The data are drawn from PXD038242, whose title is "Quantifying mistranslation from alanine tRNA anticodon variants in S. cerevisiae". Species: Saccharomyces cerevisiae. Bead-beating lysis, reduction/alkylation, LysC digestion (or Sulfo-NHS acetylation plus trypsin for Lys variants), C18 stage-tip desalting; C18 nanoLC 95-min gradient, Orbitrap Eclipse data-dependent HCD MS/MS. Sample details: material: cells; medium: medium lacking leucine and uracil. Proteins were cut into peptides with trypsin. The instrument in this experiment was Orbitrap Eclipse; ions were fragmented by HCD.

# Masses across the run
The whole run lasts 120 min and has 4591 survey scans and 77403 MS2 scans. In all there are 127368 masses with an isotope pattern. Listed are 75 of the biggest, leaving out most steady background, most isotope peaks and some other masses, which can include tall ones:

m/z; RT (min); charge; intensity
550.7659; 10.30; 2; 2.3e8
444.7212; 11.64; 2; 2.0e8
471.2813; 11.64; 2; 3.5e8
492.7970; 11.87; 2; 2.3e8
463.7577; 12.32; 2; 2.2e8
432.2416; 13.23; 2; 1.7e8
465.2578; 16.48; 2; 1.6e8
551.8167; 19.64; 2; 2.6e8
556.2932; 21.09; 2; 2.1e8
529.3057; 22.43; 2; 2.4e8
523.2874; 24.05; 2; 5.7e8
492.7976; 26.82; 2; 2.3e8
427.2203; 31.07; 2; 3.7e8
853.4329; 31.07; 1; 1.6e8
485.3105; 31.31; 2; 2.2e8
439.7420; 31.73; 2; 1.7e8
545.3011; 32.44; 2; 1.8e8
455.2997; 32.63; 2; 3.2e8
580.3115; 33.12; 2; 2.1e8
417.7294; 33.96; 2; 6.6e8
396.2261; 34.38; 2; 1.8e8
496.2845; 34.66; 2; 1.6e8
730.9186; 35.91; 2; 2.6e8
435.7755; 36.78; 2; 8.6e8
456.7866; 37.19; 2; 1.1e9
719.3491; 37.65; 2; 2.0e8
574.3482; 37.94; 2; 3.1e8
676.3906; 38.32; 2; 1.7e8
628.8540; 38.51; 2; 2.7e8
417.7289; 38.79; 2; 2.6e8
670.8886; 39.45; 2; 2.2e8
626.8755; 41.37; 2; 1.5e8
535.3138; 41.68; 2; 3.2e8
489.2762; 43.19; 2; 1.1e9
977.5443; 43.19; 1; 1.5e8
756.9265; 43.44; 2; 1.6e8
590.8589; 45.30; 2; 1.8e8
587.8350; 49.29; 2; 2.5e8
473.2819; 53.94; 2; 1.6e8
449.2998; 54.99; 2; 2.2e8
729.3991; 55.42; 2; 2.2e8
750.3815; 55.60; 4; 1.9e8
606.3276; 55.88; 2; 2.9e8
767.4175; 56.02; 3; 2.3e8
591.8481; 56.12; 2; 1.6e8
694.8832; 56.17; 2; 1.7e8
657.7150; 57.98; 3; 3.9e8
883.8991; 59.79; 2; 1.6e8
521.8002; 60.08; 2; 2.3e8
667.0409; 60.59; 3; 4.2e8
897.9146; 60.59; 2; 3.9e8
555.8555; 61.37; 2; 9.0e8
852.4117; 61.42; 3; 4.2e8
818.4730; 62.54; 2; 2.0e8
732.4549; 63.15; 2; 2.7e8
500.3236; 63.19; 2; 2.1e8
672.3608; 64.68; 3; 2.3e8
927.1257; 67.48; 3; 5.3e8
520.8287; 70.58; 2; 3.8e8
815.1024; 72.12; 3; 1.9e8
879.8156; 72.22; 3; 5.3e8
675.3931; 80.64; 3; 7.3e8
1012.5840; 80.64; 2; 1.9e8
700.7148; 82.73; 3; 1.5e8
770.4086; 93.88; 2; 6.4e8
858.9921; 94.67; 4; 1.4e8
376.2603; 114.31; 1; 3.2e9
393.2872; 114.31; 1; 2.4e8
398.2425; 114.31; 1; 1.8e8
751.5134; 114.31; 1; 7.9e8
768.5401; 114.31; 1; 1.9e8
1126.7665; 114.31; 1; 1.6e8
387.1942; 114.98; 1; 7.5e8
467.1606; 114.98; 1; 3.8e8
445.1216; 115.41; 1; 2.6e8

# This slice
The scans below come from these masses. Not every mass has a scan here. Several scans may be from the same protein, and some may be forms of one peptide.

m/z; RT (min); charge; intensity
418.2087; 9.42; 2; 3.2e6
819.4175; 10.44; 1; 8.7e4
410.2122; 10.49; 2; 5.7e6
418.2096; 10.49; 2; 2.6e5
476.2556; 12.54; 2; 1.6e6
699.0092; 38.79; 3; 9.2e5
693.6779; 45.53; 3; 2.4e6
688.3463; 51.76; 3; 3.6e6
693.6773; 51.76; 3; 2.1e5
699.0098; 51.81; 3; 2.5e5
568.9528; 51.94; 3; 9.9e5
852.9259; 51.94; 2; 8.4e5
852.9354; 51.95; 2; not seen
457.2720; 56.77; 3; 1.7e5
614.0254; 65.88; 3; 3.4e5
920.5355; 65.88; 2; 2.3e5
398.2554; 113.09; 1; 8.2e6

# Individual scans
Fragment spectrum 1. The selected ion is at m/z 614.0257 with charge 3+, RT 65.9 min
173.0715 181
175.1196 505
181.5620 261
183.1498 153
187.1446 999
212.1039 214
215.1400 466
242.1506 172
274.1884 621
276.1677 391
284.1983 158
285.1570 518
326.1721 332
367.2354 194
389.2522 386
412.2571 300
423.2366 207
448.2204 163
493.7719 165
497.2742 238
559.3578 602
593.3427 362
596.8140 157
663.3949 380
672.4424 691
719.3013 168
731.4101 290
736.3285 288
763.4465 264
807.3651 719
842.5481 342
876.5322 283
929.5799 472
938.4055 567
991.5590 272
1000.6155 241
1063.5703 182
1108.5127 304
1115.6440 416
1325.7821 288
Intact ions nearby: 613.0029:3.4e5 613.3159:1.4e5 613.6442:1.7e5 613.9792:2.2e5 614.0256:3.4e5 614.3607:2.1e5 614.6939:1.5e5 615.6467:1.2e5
Peak annotations: 175.1196: y1 | 276.1677: y2 | 389.2522: y3 | 559.3578: y4 | 672.4424: y5 | 842.5481: y6 | 929.5799: y7 | 1000.6155: y8 | 1115.6440: y9 | 1325.7821: y11 | 663.3949: y11++ | 215.1400: b2 | 497.2742: b6-H2O | 187.1446: a2 | 284.1983: internal K[Acetyl]L | 326.1721: internal PLD
Candidate: TLATGAPLDASK[Acetyl]LK[Acetyl]ITR
Estimated confidence: fairly confident
Competing matches: none in contention
Source protein: Branched-chain-amino-acid aminotransferase, mitochondrial (BAT1, P38891)

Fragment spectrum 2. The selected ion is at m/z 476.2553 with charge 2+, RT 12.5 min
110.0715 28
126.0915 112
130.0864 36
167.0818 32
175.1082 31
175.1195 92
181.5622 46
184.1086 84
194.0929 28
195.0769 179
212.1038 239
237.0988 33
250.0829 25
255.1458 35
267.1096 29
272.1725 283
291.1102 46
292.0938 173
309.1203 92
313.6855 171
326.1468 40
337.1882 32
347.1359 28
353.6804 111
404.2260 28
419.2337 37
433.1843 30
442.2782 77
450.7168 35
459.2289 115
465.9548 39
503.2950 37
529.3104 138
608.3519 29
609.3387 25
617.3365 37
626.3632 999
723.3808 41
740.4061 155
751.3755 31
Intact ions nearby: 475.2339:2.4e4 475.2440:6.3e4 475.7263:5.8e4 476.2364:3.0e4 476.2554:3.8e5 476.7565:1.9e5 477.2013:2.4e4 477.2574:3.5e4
Peak annotations: 175.1195: y1 | 272.1725: y2 | 442.2782: y3 | 529.3104: y4 | 626.3632: y5 | 313.6855: y5++ | 740.4061: y6 | 419.2337: y7++ | 212.1038: b2 | 326.1468: b3 | 255.1458: y2-NH3 | 608.3519: y5-H2O | 609.3387: y5-NH3 | 723.3808: y6-NH3 | 194.0929: b2-H2O | 195.0769: b2-NH3 | 309.1203: b3-NH3 | 184.1086: a2 | 126.0915: imm. K(ac)-NH3
Candidate: NPNPSK[Acetyl]PR
Estimated confidence: confident
Competing matches: none in contention
Source protein: Branched-chain-amino-acid aminotransferase, mitochondrial (BAT1, P38891)

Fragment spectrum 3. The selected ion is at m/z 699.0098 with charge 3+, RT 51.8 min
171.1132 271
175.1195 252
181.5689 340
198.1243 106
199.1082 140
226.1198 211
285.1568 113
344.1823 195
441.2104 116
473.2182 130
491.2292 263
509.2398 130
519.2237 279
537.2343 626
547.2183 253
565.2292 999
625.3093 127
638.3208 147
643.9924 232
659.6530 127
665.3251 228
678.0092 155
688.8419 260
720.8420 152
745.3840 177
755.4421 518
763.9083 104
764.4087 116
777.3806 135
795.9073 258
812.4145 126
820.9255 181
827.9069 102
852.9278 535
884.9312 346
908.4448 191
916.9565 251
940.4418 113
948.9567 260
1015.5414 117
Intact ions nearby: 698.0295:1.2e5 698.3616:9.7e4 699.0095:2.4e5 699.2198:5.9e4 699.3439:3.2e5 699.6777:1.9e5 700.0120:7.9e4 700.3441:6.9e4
Peak annotations: 175.1195: y1 | 720.8420: y11++ | 777.3806: y12++ | 827.9069: y13++ | 884.9312: y14++ | 948.9567: y15++ | 665.3251: y16+++ | 199.1082: b2 | 441.2104: b4 | 688.8419: y11-CH4SO++ | 745.3840: y12-CH4SO++ | 795.9073: y13-CH4SO++ | 852.9278: y14-CH4SO++ | 916.9565: y15-CH4SO++ | 940.4418: y15-NH3++ | 638.3208: b6-NH3 | 171.1132: a2 | 547.2183: internal DK[Acetyl]NM[Oxidation]
Candidate: TPQNTITM[Oxidation]FRPDK[Acetyl]NM[Oxidation]AR
Estimated confidence: fairly confident
Competing matches: none in contention
Source protein: Branched-chain-amino-acid aminotransferase, mitochondrial (BAT1, P38891)

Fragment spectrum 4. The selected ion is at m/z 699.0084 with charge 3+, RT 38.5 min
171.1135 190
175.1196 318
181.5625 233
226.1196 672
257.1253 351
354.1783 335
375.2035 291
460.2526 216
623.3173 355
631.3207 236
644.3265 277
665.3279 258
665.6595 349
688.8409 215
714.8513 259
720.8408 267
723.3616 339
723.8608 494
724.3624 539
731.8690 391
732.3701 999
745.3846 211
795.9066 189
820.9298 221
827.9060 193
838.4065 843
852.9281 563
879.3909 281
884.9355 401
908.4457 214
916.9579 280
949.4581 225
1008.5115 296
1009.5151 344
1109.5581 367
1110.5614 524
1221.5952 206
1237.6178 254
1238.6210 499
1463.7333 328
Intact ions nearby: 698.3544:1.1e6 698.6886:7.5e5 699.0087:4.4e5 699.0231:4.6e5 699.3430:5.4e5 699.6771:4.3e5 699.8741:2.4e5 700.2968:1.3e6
Same precursor as scan 3, but 13 min earlier. Shared peaks include that scan's y1, y11++, y13++, y14++ and y16+++.
Peak annotations: 175.1196: y1 | 720.8408: y11++ | 827.9060: y13++ | 884.9355: y14++ | 665.3279: y16+++ | 688.8409: y11-CH4SO++ | 795.9066: y13-CH4SO++ | 852.9281: y14-CH4SO++ | 171.1135: a2 | 665.6595: y16+++ isotope
Candidate: TPQNTITM[Oxidation]FRPDK[Acetyl]NM[Oxidation]AR
Estimated confidence: fairly confident
Competing matches: none in contention
Source protein: Branched-chain-amino-acid aminotransferase, mitochondrial (BAT1, P38891)

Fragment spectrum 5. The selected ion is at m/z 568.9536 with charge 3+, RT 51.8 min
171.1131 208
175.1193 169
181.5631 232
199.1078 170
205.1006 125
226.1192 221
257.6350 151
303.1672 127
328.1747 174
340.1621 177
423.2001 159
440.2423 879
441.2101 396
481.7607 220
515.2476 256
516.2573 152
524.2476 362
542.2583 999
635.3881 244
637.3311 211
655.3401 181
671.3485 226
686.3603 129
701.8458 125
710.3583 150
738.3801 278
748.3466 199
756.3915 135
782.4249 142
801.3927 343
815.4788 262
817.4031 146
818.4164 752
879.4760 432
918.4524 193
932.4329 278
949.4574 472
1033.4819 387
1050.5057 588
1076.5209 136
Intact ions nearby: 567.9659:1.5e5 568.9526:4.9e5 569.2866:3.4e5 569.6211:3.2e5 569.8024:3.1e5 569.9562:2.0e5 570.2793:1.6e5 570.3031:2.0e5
Peak annotations: 303.1672: y2 | 515.2476: y4 | 671.3485: y5 | 818.4164: y6 | 949.4574: y7 | 1050.5057: y8 | 199.1078: b2 | 441.2101: b4 | 542.2583: b5 | 655.3401: b6 | 756.3915: b7 | 701.8458: b12++ | 801.3927: y6-NH3 | 932.4329: y7-NH3 | 1033.4819: y8-NH3 | 423.2001: b4-H2O | 524.2476: b5-H2O | 637.3311: b6-H2O | 738.3801: b7-H2O | 171.1131: a2 | 226.1192: internal PQ | 340.1621: internal PQN | 516.2573: internal FRPD
Candidate: TPQNTITMFRPDK[Acetyl]N
Estimated confidence: confident
Competing matches: none in contention
Source protein: Branched-chain-amino-acid aminotransferase, mitochondrial (BAT1, P38891)

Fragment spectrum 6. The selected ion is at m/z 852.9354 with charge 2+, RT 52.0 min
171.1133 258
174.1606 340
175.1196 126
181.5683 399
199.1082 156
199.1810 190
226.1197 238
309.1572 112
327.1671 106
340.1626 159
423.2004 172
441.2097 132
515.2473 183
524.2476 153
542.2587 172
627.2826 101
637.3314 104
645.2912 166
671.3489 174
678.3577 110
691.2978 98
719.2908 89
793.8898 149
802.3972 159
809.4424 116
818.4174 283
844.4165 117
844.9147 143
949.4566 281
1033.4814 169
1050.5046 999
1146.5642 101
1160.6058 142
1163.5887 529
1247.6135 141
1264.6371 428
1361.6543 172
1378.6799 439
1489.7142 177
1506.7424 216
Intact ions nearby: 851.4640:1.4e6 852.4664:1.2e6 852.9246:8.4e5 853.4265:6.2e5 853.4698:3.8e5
Same neutral mass as scan 5, in a different charge state and at about the same time. Recurring here: that scan's b2, b4, b5, y4, y5, y6, y7 and y8.
Peak annotations: 515.2473: y4 | 671.3489: y5 | 818.4174: y6 | 949.4566: y7 | 1050.5046: y8 | 1163.5887: y9 | 1264.6371: y10 | 1378.6799: y11 | 1506.7424: y12 | 802.3972: y13++ | 199.1082: b2 | 327.1671: b3 | 441.2097: b4 | 542.2587: b5 | 1033.4814: y8-NH3 | 1146.5642: y9-NH3 | 1247.6135: y10-NH3 | 1361.6543: y11-NH3 | 1489.7142: y12-NH3 | 793.8898: y13-NH3++ | 309.1572: b3-H2O | 423.2004: b4-H2O | 524.2476: b5-H2O | 637.3314: b6-H2O | 171.1133: a2 | 844.4165: parent-NH3++ | 226.1197: internal PQ | 340.1626: internal PQN | 844.9147: parent-NH3++ isotope
Candidate: TPQNTITMFRPDK[Acetyl]N
Estimated confidence: fairly confident
Competing matches: none in contention
Source protein: Branched-chain-amino-acid aminotransferase, mitochondrial (BAT1, P38891)

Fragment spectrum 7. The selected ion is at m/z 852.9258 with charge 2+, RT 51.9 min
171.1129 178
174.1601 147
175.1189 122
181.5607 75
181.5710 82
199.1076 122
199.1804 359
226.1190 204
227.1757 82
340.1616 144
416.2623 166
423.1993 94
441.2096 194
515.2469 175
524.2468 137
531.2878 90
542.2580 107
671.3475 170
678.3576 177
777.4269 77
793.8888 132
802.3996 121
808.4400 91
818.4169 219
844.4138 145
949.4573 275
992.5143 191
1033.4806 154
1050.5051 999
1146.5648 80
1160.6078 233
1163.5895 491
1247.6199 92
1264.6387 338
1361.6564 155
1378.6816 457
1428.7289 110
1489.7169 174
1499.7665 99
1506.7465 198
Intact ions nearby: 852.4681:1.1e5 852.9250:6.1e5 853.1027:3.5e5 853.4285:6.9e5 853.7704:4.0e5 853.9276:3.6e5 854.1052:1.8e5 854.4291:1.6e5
The same neutral mass as scan 5, at another charge and at about the same time. The peaks in common include that scan's b2, b4, b5, y4, y5, y6, y7 and y8.
Peak annotations: 515.2469: y4 | 671.3475: y5 | 818.4169: y6 | 949.4573: y7 | 1050.5051: y8 | 1163.5895: y9 | 1264.6387: y10 | 1378.6816: y11 | 1506.7465: y12 | 802.3996: y13++ | 199.1076: b2 | 441.2096: b4 | 542.2580: b5 | 1033.4806: y8-NH3 | 1146.5648: y9-NH3 | 1247.6199: y10-NH3 | 1361.6564: y11-NH3 | 1489.7169: y12-NH3 | 793.8888: y13-NH3++ | 423.1993: b4-H2O | 524.2468: b5-H2O | 171.1129: a2 | 844.4138: parent-NH3++ | 226.1190: internal PQ | 340.1616: internal PQN
Candidate: TPQNTITMFRPDK[Acetyl]N
Estimated confidence: confident
Competing matches: none in contention
Source protein: Branched-chain-amino-acid aminotransferase, mitochondrial (BAT1, P38891)

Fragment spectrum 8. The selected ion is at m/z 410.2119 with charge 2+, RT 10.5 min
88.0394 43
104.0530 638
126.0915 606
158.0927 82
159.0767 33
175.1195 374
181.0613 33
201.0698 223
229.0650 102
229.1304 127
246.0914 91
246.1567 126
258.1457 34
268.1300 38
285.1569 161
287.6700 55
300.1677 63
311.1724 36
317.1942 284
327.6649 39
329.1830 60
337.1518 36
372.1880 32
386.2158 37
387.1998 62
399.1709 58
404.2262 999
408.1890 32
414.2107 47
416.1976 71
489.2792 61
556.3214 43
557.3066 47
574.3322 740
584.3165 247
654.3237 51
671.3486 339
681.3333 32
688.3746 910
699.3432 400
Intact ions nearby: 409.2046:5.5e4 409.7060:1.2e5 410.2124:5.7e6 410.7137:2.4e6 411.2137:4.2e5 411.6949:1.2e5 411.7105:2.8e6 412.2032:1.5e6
Peak annotations: 175.1195: y1 | 246.1567: y2 | 317.1942: y3 | 404.2262: y4 | 574.3322: y5 | 287.6700: y5++ | 688.3746: y6 | 246.0914: b2 | 416.1976: b3 | 158.0927: y1-NH3 | 229.1304: y2-NH3 | 300.1677: y3-NH3 | 386.2158: y4-H2O | 387.1998: y4-NH3 | 556.3214: y5-H2O | 557.3066: y5-NH3 | 671.3486: y6-NH3 | 229.0650: b2-NH3 | 399.1709: b3-NH3 | 159.0767: internal SA | 258.1457: internal K[Acetyl]S | 285.1569: internal NK[Acetyl] | 311.1724: internal K[Acetyl]SA-H2O | 329.1830: internal K[Acetyl]SA | 372.1880: internal NK[Acetyl]S | 104.0530: imm. M | 126.0915: imm. K(ac)-NH3
Candidate: MNK[Acetyl]SAAR
Estimated confidence: confident
Competing matches: none in contention
Source protein: Branched-chain-amino-acid aminotransferase, mitochondrial (BAT1, P38891)

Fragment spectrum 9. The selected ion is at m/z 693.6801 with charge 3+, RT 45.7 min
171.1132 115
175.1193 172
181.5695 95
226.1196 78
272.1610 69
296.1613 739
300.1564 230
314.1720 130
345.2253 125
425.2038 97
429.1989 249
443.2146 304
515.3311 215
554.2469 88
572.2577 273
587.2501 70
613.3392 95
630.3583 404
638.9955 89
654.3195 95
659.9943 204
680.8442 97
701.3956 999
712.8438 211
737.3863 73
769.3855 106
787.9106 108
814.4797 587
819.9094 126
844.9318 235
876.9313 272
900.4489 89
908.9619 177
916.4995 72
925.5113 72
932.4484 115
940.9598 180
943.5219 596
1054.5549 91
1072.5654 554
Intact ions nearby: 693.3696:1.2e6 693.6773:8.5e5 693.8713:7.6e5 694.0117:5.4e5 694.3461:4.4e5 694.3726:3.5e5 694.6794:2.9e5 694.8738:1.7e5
Peak annotations: 175.1193: y1 | 712.8438: y11++ | 769.3855: y12++ | 819.9094: y13++ | 876.9313: y14++ | 940.9598: y15++ | 659.9943: y16+++ | 613.3392: y5-CH4SO | 680.8442: y11-CH4SO++ | 737.3863: y12-CH4SO++ | 787.9106: y13-CH4SO++ | 844.9318: y14-CH4SO++ | 908.9619: y15-CH4SO++ | 932.4484: y15-NH3++ | 171.1132: a2
Candidate: TPQNTITMFRPDK[Acetyl]NM[Oxidation]AR
Estimated confidence: tentative
Competing matches: TPQNTITM[Oxidation]FRPDK[Acetyl]NMAR [tentative]
The doubt is over which residue is modified.
Source protein: Branched-chain-amino-acid aminotransferase, mitochondrial (BAT1, P38891)

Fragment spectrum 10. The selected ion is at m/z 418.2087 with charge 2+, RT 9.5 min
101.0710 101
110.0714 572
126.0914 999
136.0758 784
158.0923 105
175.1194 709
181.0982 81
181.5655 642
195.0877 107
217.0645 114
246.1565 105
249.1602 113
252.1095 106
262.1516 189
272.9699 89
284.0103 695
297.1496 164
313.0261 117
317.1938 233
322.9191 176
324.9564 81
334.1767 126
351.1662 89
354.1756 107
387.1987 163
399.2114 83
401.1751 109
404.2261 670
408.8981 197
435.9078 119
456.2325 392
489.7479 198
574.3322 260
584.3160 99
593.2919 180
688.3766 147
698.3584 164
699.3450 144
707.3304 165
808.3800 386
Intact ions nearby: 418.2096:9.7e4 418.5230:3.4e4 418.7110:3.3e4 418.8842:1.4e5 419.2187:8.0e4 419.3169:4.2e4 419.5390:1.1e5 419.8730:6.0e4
Relative to scan 8, the neutral mass is about 15.99 Da heavier. Recurring here: that scan's y1, y2, y3, y4, y5 and y6.
Peak annotations: 175.1194: y1 | 246.1565: y2 | 317.1938: y3 | 404.2261: y4 | 574.3322: y5 | 688.3766: y6 | 158.0923: y1-NH3 | 387.1987: y4-NH3 | 126.0914: imm. K(ac)-NH3
Candidate: M[Oxidation]NK[Acetyl]SAAR
Estimated confidence: confident
Competing matches: none in contention
Source protein: Branched-chain-amino-acid aminotransferase, mitochondrial (BAT1, P38891)

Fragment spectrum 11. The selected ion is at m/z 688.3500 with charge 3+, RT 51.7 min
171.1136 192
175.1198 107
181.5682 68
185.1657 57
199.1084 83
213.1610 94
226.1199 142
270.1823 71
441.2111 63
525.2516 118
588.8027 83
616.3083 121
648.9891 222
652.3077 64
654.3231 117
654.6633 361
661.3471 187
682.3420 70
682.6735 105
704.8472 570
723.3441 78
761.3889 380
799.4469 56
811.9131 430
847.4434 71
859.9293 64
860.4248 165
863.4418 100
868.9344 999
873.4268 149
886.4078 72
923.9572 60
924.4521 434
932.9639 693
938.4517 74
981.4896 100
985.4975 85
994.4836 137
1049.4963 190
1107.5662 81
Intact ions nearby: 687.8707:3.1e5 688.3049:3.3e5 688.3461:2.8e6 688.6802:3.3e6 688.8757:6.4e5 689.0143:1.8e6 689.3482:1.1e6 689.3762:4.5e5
Against scan 4, this peptide measures about 31.98 Da lighter. The peaks in common include that scan's y1. Shifted by that mass, divided by the ion's charge: that scan's y11++ to 704.8472, y13++ to 811.9131, y14++ to 868.9344, y16+++ to 654.6633.
Peak annotations: 175.1198: y1 | 661.3471: y5 | 873.4268: y7 | 588.8027: y9++ | 654.3231: y10++ | 704.8472: y11++ | 761.3889: y12++ | 811.9131: y13++ | 868.9344: y14++ | 932.9639: y15++ | 981.4896: y16++ | 654.6633: y16+++ | 199.1084: b2 | 441.2111: b4 | 859.9293: y14-H2O++ | 860.4248: y14-NH3++ | 923.9572: y15-H2O++ | 924.4521: y15-NH3++ | 171.1136: a2 | 682.3420: parent-H2O+++ | 682.6735: parent-NH3+++ | 226.1199: internal PQ
Candidate: TPQNTITMFRPDK[Acetyl]NMAR
Estimated confidence: fairly confident
Competing matches: none in contention
Source protein: Branched-chain-amino-acid aminotransferase, mitochondrial (BAT1, P38891)

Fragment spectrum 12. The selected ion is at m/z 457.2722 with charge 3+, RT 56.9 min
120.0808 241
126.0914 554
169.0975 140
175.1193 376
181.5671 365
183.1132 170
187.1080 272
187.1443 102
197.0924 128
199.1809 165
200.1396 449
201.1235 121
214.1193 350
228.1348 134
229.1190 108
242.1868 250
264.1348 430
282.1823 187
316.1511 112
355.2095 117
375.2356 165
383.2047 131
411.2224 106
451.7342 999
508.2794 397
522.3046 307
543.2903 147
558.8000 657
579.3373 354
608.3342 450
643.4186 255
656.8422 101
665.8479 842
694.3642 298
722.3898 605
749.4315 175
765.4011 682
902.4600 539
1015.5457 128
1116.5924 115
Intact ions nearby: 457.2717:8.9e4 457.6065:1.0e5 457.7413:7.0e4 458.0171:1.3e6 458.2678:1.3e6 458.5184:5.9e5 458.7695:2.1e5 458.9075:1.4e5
Peak annotations: 175.1193: y1 | 375.2356: y3 | 522.3046: y4 | 749.4315: y6 | 120.0808: imm. F | 126.0914: imm. K(ac)-NH3
Candidate: HSLK[Acetyl]LGK[Acetyl]FSIR
Estimated confidence: tentative
Competing matches: none in contention
Source protein: Branched-chain-amino-acid aminotransferase, mitochondrial (BAT1, P38891), if the peptide is right

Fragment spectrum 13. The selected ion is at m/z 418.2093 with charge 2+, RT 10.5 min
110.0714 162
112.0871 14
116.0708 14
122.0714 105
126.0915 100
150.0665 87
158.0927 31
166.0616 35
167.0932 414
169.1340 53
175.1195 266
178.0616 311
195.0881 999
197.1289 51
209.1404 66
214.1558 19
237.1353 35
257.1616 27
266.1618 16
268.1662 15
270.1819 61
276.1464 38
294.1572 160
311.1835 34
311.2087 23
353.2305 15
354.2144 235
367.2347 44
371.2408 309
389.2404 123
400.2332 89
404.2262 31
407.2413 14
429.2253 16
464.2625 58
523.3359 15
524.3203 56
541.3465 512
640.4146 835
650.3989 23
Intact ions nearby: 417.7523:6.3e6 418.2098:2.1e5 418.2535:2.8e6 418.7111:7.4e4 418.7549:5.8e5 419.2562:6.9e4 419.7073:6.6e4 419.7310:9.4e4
Peak annotations: 175.1195: y1 | 404.2262: y4 | 158.0927: y1-NH3 | 112.0871: imm. R-NH3 | 126.0915: imm. K(ac)-NH3
Candidate: M[Oxidation]NK[Acetyl]SAAR
Estimated confidence: leaning
Competing matches: [Acetyl]-M[Oxidation]NKSAAR [doubtful]
The doubt is over which residue is modified.
Source protein: Branched-chain-amino-acid aminotransferase, mitochondrial (BAT1, P38891)

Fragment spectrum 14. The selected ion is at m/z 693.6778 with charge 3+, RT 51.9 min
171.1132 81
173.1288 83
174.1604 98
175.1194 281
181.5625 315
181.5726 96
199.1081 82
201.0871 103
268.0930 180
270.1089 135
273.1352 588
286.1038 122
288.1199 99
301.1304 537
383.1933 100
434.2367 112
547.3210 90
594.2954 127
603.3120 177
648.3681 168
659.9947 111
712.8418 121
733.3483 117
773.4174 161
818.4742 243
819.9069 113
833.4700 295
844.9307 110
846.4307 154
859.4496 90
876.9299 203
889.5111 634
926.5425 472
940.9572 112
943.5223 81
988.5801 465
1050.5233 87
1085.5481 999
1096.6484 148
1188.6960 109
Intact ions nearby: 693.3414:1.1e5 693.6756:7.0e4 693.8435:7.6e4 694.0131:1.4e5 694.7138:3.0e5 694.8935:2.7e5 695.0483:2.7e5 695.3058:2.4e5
Peak annotations: 175.1194: y1 | 712.8418: y11++ | 819.9069: y13++ | 876.9299: y14++ | 940.9572: y15++ | 659.9947: y16+++ | 199.1081: b2 | 844.9307: y14-CH4SO++ | 171.1132: a2
Candidate: TPQNTITMFRPDK[Acetyl]NM[Oxidation]AR
Estimated confidence: tentative
Competing matches: TPQNTITM[Oxidation]FRPDK[Acetyl]NMAR [tentative]
The doubt is over which residue is modified.
Source protein: Branched-chain-amino-acid aminotransferase, mitochondrial (BAT1, P38891)

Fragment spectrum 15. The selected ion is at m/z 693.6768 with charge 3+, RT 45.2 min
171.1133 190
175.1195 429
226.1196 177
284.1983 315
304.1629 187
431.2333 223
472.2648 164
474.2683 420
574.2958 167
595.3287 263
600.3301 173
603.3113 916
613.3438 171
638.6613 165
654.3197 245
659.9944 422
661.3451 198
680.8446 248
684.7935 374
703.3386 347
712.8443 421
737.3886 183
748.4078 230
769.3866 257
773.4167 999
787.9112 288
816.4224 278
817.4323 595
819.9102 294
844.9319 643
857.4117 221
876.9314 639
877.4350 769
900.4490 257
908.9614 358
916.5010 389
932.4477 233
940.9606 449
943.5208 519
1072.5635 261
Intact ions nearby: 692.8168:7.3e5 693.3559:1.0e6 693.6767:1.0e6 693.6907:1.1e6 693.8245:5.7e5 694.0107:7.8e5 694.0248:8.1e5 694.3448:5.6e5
Relative to scan 4, this peptide measures about 15.99 Da lighter. Recurring here: scan 4's y1. Moved by the same mass, divided by the ion's charge: scan 4's y11++ to 712.8443, y13++ to 819.9102, y14++ to 876.9314, y16+++ to 659.9944.
Peak annotations: 175.1195: y1 | 661.3451: y5 | 712.8443: y11++ | 769.3866: y12++ | 819.9102: y13++ | 876.9314: y14++ | 940.9606: y15++ | 659.9944: y16+++ | 680.8446: y11-CH4SO++ | 737.3886: y12-CH4SO++ | 787.9112: y13-CH4SO++ | 844.9319: y14-CH4SO++ | 908.9614: y15-CH4SO++ | 932.4477: y15-NH3++ | 171.1133: a2 | 877.4350: y14++ isotope
Candidate: TPQNTITM[Oxidation]FRPDK[Acetyl]NMAR
Estimated confidence: fairly confident
Competing matches: none in contention
Source protein: Branched-chain-amino-acid aminotransferase, mitochondrial (BAT1, P38891)

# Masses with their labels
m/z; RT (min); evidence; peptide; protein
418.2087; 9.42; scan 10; M[Oxidation]NK[Acetyl]SAAR; BAT1
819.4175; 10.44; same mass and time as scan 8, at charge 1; MNK[Acetyl]SAAR; BAT1
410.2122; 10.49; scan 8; MNK[Acetyl]SAAR; BAT1
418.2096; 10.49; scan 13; M[Oxidation]NK[Acetyl]SAAR (site uncertain); BAT1
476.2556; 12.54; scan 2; NPNPSK[Acetyl]PR; BAT1
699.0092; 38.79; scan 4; TPQNTITM[Oxidation]FRPDK[Acetyl]NM[Oxidation]AR; BAT1
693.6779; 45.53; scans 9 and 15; TPQNTITM[Oxidation]FRPDK[Acetyl]NMAR; BAT1
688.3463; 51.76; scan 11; TPQNTITMFRPDK[Acetyl]NMAR; BAT1
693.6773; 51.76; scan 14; TPQNTITMFRPDK[Acetyl]NM[Oxidation]AR (site uncertain); BAT1
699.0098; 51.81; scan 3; TPQNTITM[Oxidation]FRPDK[Acetyl]NM[Oxidation]AR; BAT1
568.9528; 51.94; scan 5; TPQNTITMFRPDK[Acetyl]N; BAT1
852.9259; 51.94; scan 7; TPQNTITMFRPDK[Acetyl]N; BAT1
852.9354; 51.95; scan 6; TPQNTITMFRPDK[Acetyl]N; BAT1
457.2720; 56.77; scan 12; HSLK[Acetyl]LGK[Acetyl]FSIR (only a guess); BAT1, if the peptide is right
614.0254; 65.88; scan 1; TLATGAPLDASK[Acetyl]LK[Acetyl]ITR; BAT1
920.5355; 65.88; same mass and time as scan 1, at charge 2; TLATGAPLDASK[Acetyl]LK[Acetyl]ITR; BAT1
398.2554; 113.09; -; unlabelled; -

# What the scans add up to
- Scans 1, 2, 3, 4, 5, 6, 7, 8, 9, 10, 11, 13, 14 and 15: 5 peptides of Branched-chain-amino-acid aminotransferase, mitochondrial (BAT1, P38891). These scans cover residues 16-40 and 101-124 of its 393 residues. Scan 12 may belong here too.